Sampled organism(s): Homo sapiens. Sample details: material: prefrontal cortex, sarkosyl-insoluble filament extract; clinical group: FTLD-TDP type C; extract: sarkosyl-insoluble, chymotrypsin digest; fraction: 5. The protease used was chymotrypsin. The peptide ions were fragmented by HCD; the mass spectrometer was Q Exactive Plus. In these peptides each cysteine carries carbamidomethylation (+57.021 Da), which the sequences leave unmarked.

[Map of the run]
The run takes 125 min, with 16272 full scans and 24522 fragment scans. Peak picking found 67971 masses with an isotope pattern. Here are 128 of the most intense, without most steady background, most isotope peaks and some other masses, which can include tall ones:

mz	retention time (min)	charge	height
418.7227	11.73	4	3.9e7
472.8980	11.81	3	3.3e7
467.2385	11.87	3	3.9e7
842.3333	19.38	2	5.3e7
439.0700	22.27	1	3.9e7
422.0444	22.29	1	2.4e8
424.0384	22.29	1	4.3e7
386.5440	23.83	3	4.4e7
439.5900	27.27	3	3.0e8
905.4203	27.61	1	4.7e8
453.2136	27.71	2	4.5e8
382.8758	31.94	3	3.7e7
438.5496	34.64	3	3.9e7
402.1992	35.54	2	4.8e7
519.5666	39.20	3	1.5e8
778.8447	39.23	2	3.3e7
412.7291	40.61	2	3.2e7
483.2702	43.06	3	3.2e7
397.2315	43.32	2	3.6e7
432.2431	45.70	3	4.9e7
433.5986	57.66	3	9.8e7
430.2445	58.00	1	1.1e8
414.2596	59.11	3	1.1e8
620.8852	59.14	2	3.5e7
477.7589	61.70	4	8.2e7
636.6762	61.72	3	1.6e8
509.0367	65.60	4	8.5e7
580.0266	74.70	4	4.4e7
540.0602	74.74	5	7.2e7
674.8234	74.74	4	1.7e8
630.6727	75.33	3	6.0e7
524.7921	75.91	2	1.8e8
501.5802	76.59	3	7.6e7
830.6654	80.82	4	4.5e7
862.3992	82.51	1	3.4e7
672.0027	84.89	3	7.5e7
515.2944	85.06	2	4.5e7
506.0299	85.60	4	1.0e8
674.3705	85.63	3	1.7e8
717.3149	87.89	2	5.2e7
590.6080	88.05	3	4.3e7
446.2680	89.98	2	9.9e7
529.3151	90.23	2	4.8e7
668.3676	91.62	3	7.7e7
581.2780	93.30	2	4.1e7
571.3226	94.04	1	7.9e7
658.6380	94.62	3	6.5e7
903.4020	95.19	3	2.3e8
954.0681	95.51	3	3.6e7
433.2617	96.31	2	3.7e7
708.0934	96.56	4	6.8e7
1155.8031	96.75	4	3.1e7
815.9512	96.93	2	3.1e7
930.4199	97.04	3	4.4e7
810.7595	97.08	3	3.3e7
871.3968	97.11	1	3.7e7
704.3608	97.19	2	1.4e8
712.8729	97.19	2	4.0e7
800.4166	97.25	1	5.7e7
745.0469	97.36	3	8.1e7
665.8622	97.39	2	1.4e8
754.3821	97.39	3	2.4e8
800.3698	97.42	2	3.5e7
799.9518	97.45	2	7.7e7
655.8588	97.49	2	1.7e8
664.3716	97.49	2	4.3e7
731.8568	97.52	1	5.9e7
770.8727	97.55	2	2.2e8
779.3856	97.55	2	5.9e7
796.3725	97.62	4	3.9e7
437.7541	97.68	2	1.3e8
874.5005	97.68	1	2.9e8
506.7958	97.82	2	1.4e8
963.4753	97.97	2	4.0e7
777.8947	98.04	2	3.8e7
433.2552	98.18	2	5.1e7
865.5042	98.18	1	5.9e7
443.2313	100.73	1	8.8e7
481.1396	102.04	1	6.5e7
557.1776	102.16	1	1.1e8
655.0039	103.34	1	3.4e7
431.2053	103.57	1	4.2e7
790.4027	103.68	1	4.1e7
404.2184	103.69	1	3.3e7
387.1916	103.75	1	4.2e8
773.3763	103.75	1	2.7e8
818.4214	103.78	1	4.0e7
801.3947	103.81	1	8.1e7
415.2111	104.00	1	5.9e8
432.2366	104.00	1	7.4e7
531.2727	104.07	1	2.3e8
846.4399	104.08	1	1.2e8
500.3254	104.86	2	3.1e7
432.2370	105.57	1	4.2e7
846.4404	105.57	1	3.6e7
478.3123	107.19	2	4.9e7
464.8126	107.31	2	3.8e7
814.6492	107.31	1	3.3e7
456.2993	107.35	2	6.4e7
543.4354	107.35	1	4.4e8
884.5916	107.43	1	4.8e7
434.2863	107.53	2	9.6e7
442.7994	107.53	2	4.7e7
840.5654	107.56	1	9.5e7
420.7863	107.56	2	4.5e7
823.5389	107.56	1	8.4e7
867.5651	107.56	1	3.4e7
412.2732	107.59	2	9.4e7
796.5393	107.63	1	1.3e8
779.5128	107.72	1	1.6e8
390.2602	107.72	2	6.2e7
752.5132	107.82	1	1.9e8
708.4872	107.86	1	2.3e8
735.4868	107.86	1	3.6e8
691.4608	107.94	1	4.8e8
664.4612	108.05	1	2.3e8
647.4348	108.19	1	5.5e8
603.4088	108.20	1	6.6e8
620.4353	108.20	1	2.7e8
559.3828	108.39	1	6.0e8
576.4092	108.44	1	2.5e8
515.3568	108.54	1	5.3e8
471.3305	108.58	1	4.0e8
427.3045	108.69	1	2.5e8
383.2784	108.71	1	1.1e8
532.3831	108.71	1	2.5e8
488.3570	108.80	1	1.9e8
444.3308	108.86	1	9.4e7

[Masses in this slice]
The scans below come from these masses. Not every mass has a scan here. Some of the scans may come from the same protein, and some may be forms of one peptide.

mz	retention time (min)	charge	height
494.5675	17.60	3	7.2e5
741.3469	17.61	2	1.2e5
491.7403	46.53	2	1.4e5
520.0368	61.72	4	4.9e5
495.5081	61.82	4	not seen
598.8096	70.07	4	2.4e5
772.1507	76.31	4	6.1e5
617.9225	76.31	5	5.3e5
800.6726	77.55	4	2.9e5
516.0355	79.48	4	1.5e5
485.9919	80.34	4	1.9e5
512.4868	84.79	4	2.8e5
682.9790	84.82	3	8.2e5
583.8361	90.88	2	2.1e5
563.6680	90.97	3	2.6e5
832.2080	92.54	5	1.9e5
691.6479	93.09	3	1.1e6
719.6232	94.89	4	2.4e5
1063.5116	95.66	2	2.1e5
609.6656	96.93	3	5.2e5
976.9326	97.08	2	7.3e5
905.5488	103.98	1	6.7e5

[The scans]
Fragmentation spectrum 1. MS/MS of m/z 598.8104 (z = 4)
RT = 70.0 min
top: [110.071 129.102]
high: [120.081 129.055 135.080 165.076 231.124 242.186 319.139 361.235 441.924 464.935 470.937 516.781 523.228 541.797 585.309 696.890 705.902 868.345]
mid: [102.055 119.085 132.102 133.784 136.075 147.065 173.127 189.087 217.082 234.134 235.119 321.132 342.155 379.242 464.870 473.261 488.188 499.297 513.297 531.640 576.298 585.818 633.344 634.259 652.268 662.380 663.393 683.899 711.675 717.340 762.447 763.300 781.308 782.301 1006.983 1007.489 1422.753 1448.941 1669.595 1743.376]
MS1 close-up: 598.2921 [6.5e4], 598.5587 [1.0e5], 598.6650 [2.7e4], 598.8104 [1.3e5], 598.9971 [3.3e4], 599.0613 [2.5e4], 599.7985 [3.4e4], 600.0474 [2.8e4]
Top hit: LKHPNIVRLHDSISEEGFHY picked at isotope +1 (prob. 90%)
Assigned peaks:
- 102.06: Imm-E
- 110.07: Imm-H
- 120.08: Imm-F
- 136.08: Imm-Y
- 189.09: internal-SE-CO
- 217.08: internal-SE
- 235.12: internal-HP
- 242.19: b2
- 319.14: y2
- 342.16: internal-GFH
- 361.24: b3-H2O
- 379.24: b3
- 441.92: b11+++
- 470.94: b12+++
- 523.23: y4
- 634.26: y5-H2O
- 652.27: y5
- 662.38: b11++
- 696.89: b12-H2O++
- 705.90: b12++
- 717.34: y18+++
- 762.45: b13++
- 763.30: y6-H2O
- 781.31: y6
- 868.35: y7
- 1006.98: y17++
- 1007.49: y17++ isotope

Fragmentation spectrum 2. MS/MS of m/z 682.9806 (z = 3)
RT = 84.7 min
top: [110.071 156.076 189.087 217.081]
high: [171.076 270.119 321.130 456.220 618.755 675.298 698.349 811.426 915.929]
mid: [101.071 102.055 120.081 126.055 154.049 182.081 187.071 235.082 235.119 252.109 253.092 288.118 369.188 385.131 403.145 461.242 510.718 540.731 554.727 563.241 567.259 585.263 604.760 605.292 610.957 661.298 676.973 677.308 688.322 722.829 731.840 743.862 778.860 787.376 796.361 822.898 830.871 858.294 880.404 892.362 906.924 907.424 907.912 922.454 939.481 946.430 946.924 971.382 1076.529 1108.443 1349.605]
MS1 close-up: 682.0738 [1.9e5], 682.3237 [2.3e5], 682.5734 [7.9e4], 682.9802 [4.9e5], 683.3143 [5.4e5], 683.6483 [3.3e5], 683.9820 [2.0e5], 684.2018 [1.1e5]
Top hit: SEADASHCIHQILESVNH (prob. 99%)
Assigned peaks:
- 101.07: Imm-Q
- 102.06: Imm-E
- 110.07: Imm-H
- 156.08: y1
- 187.07: internal-AD
- 189.09: a2
- 217.08: b2
- 252.11: y2-H2O
- 253.09: y2-NH3
- 270.12: y2
- 288.12: b3
- 369.19: y3
- 385.13: b4-H2O
- 403.15: b4
- 456.22: y4
- 461.24: y8-H2O++
- 554.73: b10++
- 585.26: y5
- 610.96: y16+++
- 618.76: b11++
- 675.30: b12++
- 676.97: precursor-H2O+++
- 677.31: precursor-NH3+++
- 698.35: y6
- 722.83: b13-H2O++
- 731.84: b13++
- 743.86: y12++
- 778.86: y13-NH3++
- 787.38: y13++
- 796.36: b14++
- 811.43: y7
- 822.90: y14++
- 830.87: b15-H2O++
- 858.29: b8
- 880.40: y15++
- 906.92: y16-H2O++
- 907.42: y16-NH3++
- 915.93: y16++
- 922.45: y8-NH3
- 939.48: y8
- 946.43: b17++
- 946.92: b17++ isotope
- 971.38: b9
- 1108.44: b10

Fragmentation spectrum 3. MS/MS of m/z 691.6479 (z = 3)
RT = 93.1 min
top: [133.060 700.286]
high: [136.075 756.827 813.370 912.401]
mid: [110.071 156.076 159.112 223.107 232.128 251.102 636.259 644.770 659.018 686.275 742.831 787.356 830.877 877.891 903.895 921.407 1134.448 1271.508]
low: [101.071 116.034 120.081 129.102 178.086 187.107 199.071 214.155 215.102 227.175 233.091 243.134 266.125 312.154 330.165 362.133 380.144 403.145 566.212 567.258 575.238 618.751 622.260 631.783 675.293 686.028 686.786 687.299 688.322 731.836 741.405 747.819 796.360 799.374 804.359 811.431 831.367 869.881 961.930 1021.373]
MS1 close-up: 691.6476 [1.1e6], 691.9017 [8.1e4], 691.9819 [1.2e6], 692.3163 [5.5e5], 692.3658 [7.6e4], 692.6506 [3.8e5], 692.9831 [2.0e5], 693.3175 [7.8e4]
Top hit: YSEADASHCIHQILESVN (prob. 99%)
Assigned peaks:
- 101.07: Imm-Q
- 110.07: Imm-H
- 116.03: y1-NH3
- 133.06: y1
- 136.08: Imm-Y
- 159.11: internal-SV-CO
- 187.11: internal-SV
- 215.10: y2-NH3
- 223.11: a2
- 227.18: internal-IL
- 232.13: y2
- 233.09: b2-H2O
- 243.13: internal-LE
- 251.10: b2
- 266.13: internal-HQ
- 312.15: internal-LES-H2O
- 330.17: internal-LES
- 362.13: b3-H2O
- 380.14: b3
- 403.15: internal-SEAD
- 566.21: b5
- 636.26: b11++
- 700.29: b12++
- 747.82: b13-H2O++
- 756.83: b13++
- 804.36: b14-H2O++
- 813.37: b14++
- 877.89: b15++
- 912.40: b16-H2O++
- 921.41: b16++
- 961.93: b17-H2O++
- 1021.37: b9
- 1134.45: b10
- 1271.51: b11

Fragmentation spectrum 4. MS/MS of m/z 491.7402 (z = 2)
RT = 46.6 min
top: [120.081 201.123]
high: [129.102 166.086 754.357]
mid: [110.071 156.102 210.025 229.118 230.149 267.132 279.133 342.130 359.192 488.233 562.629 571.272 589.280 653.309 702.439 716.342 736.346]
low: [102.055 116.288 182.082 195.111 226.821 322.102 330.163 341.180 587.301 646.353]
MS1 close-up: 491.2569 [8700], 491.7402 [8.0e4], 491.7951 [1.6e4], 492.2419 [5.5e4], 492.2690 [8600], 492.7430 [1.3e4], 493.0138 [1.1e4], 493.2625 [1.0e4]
Top hit: DITKEETF (prob. 99%)
Assigned peaks:
- 102.06: Imm-E
- 120.08: Imm-F
- 166.09: y1
- 201.12: a2
- 229.12: b2
- 230.15: internal-TK
- 267.13: y2
- 330.16: b3
- 341.18: internal-TKE-H2O
- 359.19: internal-TKE
- 488.23: internal-TKEE
- 587.30: b5
- 653.31: y5
- 716.34: b6
- 736.35: y6-H2O
- 754.36: y6

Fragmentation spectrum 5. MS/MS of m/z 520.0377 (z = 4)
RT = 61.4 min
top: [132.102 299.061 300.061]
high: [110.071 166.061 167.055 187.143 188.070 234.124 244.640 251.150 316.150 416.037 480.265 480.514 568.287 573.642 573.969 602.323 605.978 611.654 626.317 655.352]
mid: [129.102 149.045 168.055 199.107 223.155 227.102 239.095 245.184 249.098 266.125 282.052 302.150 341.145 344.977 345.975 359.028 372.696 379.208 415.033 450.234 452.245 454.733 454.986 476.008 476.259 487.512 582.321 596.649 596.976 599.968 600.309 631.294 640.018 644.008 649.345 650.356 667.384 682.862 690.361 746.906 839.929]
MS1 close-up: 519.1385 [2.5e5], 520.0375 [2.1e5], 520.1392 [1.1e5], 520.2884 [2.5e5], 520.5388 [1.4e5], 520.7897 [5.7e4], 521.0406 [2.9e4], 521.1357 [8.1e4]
Top hit: IHQHDIVHRDLKPENLL (prob. 99%)
Assigned peaks:
- 110.07: Imm-H
- 132.10: y1
- 223.16: a2
- 245.18: y2
- 251.15: b2
- 316.15: b5++
- 341.15: internal-PEN
- 372.70: b6++
- 379.21: b3
- 573.64: b14+++
- 611.65: b15+++
- 626.32: b10++
- 631.29: b5
- 649.35: b16+++
- 655.35: y16+++
- 667.38: y11++
- 682.86: b11++
- 746.91: b12++

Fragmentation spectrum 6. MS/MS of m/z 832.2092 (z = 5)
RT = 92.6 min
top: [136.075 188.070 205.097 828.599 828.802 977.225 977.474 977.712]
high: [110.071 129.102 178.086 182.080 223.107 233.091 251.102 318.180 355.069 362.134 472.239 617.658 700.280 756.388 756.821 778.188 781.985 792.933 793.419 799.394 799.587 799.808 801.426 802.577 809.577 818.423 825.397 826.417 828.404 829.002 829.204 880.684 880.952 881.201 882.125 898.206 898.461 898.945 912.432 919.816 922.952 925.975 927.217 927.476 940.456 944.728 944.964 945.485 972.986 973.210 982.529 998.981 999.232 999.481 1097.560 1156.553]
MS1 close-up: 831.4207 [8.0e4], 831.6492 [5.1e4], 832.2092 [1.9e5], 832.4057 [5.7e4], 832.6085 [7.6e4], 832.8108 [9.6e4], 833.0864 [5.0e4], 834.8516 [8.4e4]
Top hit: YSEADASHCIHQILESVNHIHQHDIVHRDLKPENL picked at isotope +2 (prob. 55%); YSEADASHCIHQILESVN[Deamidated]HIHQHDIVHRDLKPENL picked at isotope +1 (prob. 5%)
The 1 Da shift has two readings: isotope or deamidation.
Assigned peaks for the leading candidate:
- 110.07: Imm-H
- 136.08: Imm-Y
- 223.11: a2
- 233.09: b2-H2O
- 251.10: b2
- 362.13: b3-H2O
- 472.24: y4
- 617.66: y15+++
- 700.28: b12++
- 756.82: b13++
- 793.42: y13++
- 828.40: precursor-NH3^5
- 828.60: precursor-NH3^5 isotope
- 828.80: precursor-NH3^5 2nd isotope
- 829.00: precursor-NH3^5 3rd isotope
- 925.98: y15++
- 982.53: y16++

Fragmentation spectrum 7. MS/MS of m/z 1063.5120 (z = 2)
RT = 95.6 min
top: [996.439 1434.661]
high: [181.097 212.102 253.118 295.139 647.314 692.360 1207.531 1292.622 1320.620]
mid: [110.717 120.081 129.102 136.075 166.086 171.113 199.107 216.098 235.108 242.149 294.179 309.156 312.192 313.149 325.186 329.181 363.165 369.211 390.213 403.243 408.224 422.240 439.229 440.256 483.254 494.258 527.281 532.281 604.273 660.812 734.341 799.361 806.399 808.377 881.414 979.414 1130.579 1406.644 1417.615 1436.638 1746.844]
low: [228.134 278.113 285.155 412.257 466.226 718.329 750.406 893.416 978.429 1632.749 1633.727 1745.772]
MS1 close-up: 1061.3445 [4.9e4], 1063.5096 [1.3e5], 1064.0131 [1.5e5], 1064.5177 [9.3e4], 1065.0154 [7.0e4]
Top hit: RFVEDSFDPNINPTIGASF (prob. 99%)
Assigned peaks:
- 120.08: Imm-F
- 166.09: y1
- 171.11: internal-IG
- 181.10: internal-PT-H2O
- 199.11: internal-PT
- 212.10: internal-PN
- 216.10: internal-GAS
- 228.13: internal-NI
- 235.11: y2-H2O
- 242.15: internal-IGA
- 253.12: y2
- 294.18: internal-PTI-H2O
- 295.14: internal-NPT-H2O
- 312.19: internal-PTI
- 313.15: internal-NPT
- 325.19: internal-PNI
- 329.18: internal-IGAS
- 363.17: y4-H2O
- 369.21: internal-PTIG
- 403.24: b3
- 439.23: internal-PNIN
- 494.26: y5
- 527.28: internal-PTIGAS
- 532.28: b4
- 604.27: b10++
- 647.31: b5
- 660.81: b11++
- 692.36: y7
- 734.34: b6
- 806.40: y8
- 808.38: b14-NH3++
- 881.41: b7
- 893.42: b16-NH3++
- 978.43: b8-H2O
- 979.41: b8-NH3
- 996.44: b8
- 1130.58: y11
- 1207.53: b10
- 1292.62: a11
- 1320.62: b11
- 1434.66: b12
- 1632.75: b14

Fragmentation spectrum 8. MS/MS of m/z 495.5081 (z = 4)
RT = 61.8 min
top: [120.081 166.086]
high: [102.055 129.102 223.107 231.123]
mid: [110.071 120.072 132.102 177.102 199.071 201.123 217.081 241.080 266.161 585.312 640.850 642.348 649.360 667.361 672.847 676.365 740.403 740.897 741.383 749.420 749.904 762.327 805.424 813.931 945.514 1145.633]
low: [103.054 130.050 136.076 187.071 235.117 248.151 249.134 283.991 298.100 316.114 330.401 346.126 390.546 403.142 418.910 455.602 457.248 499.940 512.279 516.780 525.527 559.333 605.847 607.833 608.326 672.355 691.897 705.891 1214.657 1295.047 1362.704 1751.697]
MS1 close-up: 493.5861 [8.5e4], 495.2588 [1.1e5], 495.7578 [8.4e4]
Top hit: KHPNIVRLHDSISEEGF picked at isotope +1 (prob. 99%)
Assigned peaks:
- 102.06: Imm-E
- 110.07: Imm-H
- 120.08: Imm-F
- 166.09: y1
- 187.07: internal-EG
- 199.07: internal-SE-H2O
- 201.12: internal-SI
- 217.08: internal-SE
- 223.11: y2
- 235.12: internal-HP
- 248.15: b2-H2O
- 249.13: b2-NH3
- 266.16: b2
- 298.10: internal-EEG-H2O
- 316.11: internal-EEG
- 346.13: internal-SEE
- 403.14: internal-SEEG
- 499.94: b13+++
- 605.85: b10++
- 640.85: b11-NH3++
- 649.36: b11++
- 705.89: b12++
- 740.40: b13-H2O++
- 740.90: b13-NH3++
- 749.42: b13++
- 805.42: b14-NH3++
- 813.93: b14++

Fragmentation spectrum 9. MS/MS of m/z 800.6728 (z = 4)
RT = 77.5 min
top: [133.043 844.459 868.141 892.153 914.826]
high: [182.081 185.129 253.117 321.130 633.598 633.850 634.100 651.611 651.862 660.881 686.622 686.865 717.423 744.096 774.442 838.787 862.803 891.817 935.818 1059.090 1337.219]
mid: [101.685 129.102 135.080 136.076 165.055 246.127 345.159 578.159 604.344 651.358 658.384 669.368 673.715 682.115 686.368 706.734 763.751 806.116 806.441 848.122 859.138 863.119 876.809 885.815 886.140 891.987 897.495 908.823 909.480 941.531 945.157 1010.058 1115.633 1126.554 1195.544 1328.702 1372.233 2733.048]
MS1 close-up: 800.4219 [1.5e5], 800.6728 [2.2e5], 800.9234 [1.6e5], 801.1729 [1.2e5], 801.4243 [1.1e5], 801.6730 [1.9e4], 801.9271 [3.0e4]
Top hit: LSKNSKPIHTTILNPHVHVIGEDAACIAY picked at isotope +1 (prob. 99%)
Assigned peaks:
- 133.04: Imm-C(cam)
- 136.08: Imm-Y
- 182.08: y1
- 253.12: y2
- 345.16: internal-ACI
- 604.34: b11++
- 658.38: b6
- 660.88: b12++
- 717.42: b13++
- 744.10: b20+++
- 774.44: b14++
- 806.12: b22+++
- 844.46: b23+++
- 868.14: b24+++
- 891.82: b25+++
- 892.15: b25+++ isotope
- 945.16: b26+++
- 1059.09: b19++
- 1115.63: b20++
- 1328.70: b25-NH3++
- 1337.22: b25++

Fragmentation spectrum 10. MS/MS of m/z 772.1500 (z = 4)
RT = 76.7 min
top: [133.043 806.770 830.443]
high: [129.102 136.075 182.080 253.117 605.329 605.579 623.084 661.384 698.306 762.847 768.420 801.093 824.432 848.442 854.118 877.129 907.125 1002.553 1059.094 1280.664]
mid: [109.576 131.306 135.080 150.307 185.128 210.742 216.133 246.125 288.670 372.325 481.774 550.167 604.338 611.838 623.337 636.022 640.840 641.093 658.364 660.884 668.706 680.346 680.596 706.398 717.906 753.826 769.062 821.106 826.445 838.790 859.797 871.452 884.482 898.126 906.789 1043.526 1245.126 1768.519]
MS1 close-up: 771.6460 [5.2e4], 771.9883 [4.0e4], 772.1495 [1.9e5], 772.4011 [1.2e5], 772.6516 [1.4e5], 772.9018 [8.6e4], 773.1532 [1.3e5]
Top hit: SKNSKPIHTTILNPHVHVIGEDAACIAY (prob. 90%)
Assigned peaks:
- 133.04: Imm-C(cam)
- 136.08: Imm-Y
- 182.08: y1
- 185.13: internal-IA
- 216.13: b2
- 253.12: y2
- 604.34: b11++
- 660.88: b12++
- 661.38: b12++ isotope
- 668.71: b18+++
- 706.40: b19+++
- 717.91: b13++
- 768.42: b21+++
- 806.77: b22+++
- 826.45: b15-NH3++
- 830.44: b23+++
- 854.12: b24+++
- 884.48: b16++
- 1002.55: b18++
- 1059.09: b19++
- 1280.66: b24++

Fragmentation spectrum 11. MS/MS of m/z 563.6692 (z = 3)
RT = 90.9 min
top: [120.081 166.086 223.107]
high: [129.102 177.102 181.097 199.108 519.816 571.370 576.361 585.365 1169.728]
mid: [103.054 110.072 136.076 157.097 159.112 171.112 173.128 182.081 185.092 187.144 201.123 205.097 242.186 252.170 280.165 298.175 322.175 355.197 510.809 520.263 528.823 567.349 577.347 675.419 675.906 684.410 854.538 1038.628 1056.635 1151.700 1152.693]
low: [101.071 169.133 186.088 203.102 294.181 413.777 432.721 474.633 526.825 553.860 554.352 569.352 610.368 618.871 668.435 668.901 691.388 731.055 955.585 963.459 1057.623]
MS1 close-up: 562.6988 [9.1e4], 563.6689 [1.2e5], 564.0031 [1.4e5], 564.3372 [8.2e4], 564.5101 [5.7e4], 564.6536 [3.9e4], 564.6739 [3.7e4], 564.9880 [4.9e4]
Top hit: KLKLGQSVTTIPTVGF (prob. 99%)
Assigned peaks:
- 101.07: Imm-Q
- 120.08: Imm-F
- 129.10: internal-VG-CO
- 157.10: internal-VG
- 166.09: y1
- 171.11: internal-LG
- 173.13: internal-VT-CO
- 181.10: internal-PT-H2O
- 185.09: internal-TT-H2O
- 186.09: internal-GQ
- 199.11: internal-PT
- 201.12: internal-VT
- 203.10: internal-TT
- 205.10: y2-H2O
- 223.11: y2
- 242.19: b2
- 280.17: internal-PTV-H2O
- 298.18: internal-PTV
- 322.18: y3
- 355.20: internal-PTVG
- 519.82: b10-H2O++
- 528.82: b10++
- 576.36: b11-H2O++
- 585.37: b11++
- 668.44: b6
- 675.42: b13-H2O++
- 675.91: b13-NH3++
- 684.41: b13++
- 854.54: b8
- 955.59: b9
- 1038.63: b10-H2O
- 1056.64: b10
- 1151.70: b11-H2O
- 1152.69: b11-NH3
- 1169.73: b11

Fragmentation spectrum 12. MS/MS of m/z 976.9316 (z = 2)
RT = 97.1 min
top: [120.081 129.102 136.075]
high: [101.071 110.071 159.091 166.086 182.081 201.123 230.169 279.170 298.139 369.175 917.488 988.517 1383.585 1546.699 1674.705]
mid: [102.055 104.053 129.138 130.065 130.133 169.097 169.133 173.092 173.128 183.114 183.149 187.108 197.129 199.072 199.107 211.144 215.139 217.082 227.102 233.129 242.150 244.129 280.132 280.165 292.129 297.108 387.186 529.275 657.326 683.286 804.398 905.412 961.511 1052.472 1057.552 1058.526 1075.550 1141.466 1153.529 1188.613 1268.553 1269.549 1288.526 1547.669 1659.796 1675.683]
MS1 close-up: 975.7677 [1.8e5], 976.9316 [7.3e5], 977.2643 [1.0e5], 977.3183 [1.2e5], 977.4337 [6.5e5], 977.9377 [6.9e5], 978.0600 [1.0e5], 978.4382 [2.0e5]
Top hit: [Acetyl]-ATTATCTRFTDDYQLF (prob. 90%)
Assigned peaks:
- 101.07: Imm-Q
- 120.08: Imm-F
- 136.08: Imm-Y
- 166.09: y1
- 187.11: a2
- 279.17: y2
- 298.14: b3-H2O
- 369.18: b4-H2O
- 387.19: b4
- 683.29: b12-H2O++
- 905.41: b8
- 1052.47: b9
- 1153.53: b10
- 1268.55: b11
- 1269.55: b11 isotope
- 1383.59: b12
- 1674.71: b14

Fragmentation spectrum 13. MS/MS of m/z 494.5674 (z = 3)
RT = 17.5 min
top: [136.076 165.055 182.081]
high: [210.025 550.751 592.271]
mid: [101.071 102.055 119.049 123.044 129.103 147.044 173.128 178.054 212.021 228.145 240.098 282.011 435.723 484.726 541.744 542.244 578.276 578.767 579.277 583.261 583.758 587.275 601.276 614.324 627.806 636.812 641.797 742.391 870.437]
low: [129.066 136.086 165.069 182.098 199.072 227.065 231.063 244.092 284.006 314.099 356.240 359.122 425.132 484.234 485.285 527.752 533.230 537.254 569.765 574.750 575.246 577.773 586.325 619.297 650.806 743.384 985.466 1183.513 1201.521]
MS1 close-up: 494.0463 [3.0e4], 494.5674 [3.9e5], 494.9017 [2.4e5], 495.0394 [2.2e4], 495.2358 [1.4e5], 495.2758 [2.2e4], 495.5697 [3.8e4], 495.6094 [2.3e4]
Top hit: RAKEEQQDDTVY (prob. 99%)
Assigned peaks:
- 101.07: Imm-Q
- 102.06: Imm-E
- 136.08: Imm-Y
- 182.08: y1
- 228.15: b2
- 231.06: internal-DD
- 244.09: internal-QD
- 356.24: b3
- 359.12: internal-QDD
- 435.72: b7++
- 484.23: b8-H2O++
- 484.73: b8-NH3++
- 485.29: b4
- 541.74: b9-H2O++
- 542.24: b9-NH3++
- 550.75: b9++
- 592.27: b10-H2O++
- 601.28: b10++
- 614.32: b5
- 641.80: b11-H2O++
- 650.81: b11++
- 742.39: b6
- 870.44: b7
- 985.47: b8

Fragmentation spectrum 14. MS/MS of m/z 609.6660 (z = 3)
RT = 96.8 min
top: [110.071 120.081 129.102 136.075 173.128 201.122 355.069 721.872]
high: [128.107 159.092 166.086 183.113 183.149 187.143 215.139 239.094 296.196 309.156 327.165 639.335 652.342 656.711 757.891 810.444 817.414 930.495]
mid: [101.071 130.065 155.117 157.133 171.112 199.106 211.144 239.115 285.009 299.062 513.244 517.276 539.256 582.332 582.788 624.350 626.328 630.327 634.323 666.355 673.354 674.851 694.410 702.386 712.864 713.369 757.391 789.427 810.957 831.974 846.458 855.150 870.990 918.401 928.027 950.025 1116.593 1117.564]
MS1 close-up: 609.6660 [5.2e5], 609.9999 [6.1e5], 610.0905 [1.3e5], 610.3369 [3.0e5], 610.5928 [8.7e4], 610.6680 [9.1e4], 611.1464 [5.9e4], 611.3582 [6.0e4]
Top hit: VTLAPTQWLDGKHTIF (prob. 99%)
Assigned peaks:
- 101.07: Imm-Q
- 110.07: Imm-H
- 120.08: Imm-F
- 159.09: Imm-W
- 166.09: y1
- 171.11: internal-PT-CO
- 173.13: a2
- 183.11: b2-H2O
- 187.14: internal-TL-CO
- 199.11: internal-PT
- 201.12: b2
- 215.14: internal-TL
- 239.12: internal-HT
- 296.20: b3-H2O
- 309.16: internal-PTQ-H2O
- 327.17: internal-PTQ
- 513.24: internal-PTQW
- 517.28: y4
- 626.33: internal-PTQWL
- 673.35: y11++
- 702.39: y6
- 712.86: y12-H2O++
- 713.37: y12-NH3++
- 721.87: y12++
- 757.39: y13++
- 757.89: y13++ isotope
- 817.41: y7
- 930.50: y8
- 1116.59: y9

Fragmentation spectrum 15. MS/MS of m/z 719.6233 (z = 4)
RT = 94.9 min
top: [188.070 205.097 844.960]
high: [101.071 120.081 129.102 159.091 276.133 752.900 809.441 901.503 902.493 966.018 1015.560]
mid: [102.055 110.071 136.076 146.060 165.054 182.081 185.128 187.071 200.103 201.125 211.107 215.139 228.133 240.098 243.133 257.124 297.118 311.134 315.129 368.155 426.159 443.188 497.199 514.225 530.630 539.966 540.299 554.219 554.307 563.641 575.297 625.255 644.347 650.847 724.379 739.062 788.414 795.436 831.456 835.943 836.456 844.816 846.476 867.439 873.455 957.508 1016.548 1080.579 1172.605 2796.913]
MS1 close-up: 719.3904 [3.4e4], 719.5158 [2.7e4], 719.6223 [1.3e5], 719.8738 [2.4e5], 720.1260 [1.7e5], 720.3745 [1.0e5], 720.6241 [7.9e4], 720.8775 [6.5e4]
Top hit: ASKCKGAAVKLADFGLAIEVQGEQQAW (prob. 99%)
Assigned peaks:
- 101.07: Imm-Q
- 102.06: Imm-E
- 120.08: Imm-F
- 159.09: Imm-W
- 185.13: internal-LA
- 187.07: internal-AD
- 200.10: internal-QA
- 205.10: y1
- 215.14: internal-IE-CO
- 228.13: internal-VQ
- 243.13: internal-IE
- 257.12: internal-QQ
- 276.13: y2
- 297.12: internal-QGE-H2O
- 315.13: internal-QGE
- 443.19: internal-QGEQ
- 539.97: b16+++
- 540.30: b16+++ isotope
- 563.64: b17+++
- 575.30: b5
- 644.35: b19+++
- 650.85: b13++
- 724.38: b14++
- 739.06: b22+++
- 752.90: b15++
- 809.44: b16++
- 835.94: b17-H2O++
- 836.46: b17-NH3++
- 844.96: b17++
- 867.44: b25+++
- 873.46: b9
- 901.50: b18++
- 957.51: b19-NH3++
- 966.02: b19++
- 1015.56: b20++
- 1172.61: b23++

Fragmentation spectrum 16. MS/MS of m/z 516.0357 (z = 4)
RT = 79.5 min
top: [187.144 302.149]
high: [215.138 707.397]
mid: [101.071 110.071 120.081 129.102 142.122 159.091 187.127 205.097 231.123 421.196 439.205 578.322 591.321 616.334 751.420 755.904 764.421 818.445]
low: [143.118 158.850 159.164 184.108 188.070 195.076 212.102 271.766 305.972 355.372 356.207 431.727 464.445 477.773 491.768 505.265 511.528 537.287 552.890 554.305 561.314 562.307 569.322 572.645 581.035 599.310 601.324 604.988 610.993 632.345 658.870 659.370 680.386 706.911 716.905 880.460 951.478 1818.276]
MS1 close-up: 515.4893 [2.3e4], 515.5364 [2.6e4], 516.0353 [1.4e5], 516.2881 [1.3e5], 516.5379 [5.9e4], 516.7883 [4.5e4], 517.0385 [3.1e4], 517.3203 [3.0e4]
Top hit: TINPAKRITADQ[Deamidated]ALKHPW (prob. 90%)
Assigned peaks:
- 110.07: Imm-H
- 159.09: Imm-W
- 184.11: internal-NP-CO
- 187.14: a2
- 205.10: y1
- 212.10: internal-NP
- 215.14: b2
- 302.15: y2
- 421.20: y3-H2O
- 439.21: y3
- 511.53: precursor-H2O++++
- 578.32: y15+++
- 616.33: y16+++
- 680.39: y5
- 751.42: y6
- 818.45: y14++
- 880.46: y7

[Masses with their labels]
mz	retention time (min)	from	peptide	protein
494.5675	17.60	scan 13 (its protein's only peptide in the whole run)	RAKEEQQDDTVY	DCTN1 (rests on one peptide)
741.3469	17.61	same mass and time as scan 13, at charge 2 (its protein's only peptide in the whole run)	RAKEEQQDDTVY	DCTN1 (rests on one peptide)
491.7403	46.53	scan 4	DITKEETF	RAB22A
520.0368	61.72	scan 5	IHQHDIVHRDLKPENLL	CAMK2G
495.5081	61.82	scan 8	KHPNIVRLHDSISEEGF picked at isotope +1	CAMK2G (or a close relative)
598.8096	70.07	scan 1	LKHPNIVRLHDSISEEGFHY picked at isotope +1	CAMK2G (or a close relative)
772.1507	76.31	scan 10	SKNSKPIHTTILNPHVHVIGEDAACIAY	CAMK2G
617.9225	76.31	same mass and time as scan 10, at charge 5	SKNSKPIHTTILNPHVHVIGEDAACIAY	CAMK2G
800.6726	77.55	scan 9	LSKNSKPIHTTILNPHVHVIGEDAACIAY picked at isotope +1	CAMK2G
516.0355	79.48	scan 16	TINPAKRITADQ[Deamidated]ALKHPW	CAMK2G
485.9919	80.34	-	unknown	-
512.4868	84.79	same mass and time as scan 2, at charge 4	SEADASHCIHQILESVNH	CAMK2G
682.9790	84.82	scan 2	SEADASHCIHQILESVNH	CAMK2G
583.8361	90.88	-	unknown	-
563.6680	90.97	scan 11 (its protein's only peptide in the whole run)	KLKLGQSVTTIPTVGF	ARF6 (rests on one peptide)
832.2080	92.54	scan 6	YSEADASHCIHQILESVNHIHQHDIVHRDLKPENL picked at isotope +2 (uncertain)	CAMK2G, if the peptide is right
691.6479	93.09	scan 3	YSEADASHCIHQILESVN	CAMK2G
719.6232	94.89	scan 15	ASKCKGAAVKLADFGLAIEVQGEQQAW	CAMK2G
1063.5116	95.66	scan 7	RFVEDSFDPNINPTIGASF	RAB22A
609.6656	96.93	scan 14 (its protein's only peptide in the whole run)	VTLAPTQWLDGKHTIF	PPIL1 (rests on one peptide)
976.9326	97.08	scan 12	[Acetyl]-ATTATCTRFTDDYQLF	CAMK2G
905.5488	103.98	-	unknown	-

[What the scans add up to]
- Scans 1, 2, 3, 5, 8, 9, 10, 12, 15 and 16: 10 peptides of Calcium/calmodulin-dependent protein kinase type II subunit gamma (CAMK2G, Q13555). These scans cover residues 2-17, 68-87, 108-143, 145-171, 254-271 and 483-511 of its 558 residues. 2 of the peptides could also come from a close relative. Scan 6 may belong here too.
- Scans 4 and 7: 2 peptides of Ras-related protein Rab-22A (RAB22A, Q9UL26). These scans cover residues 24-42 and 86-93 of its 194 residues.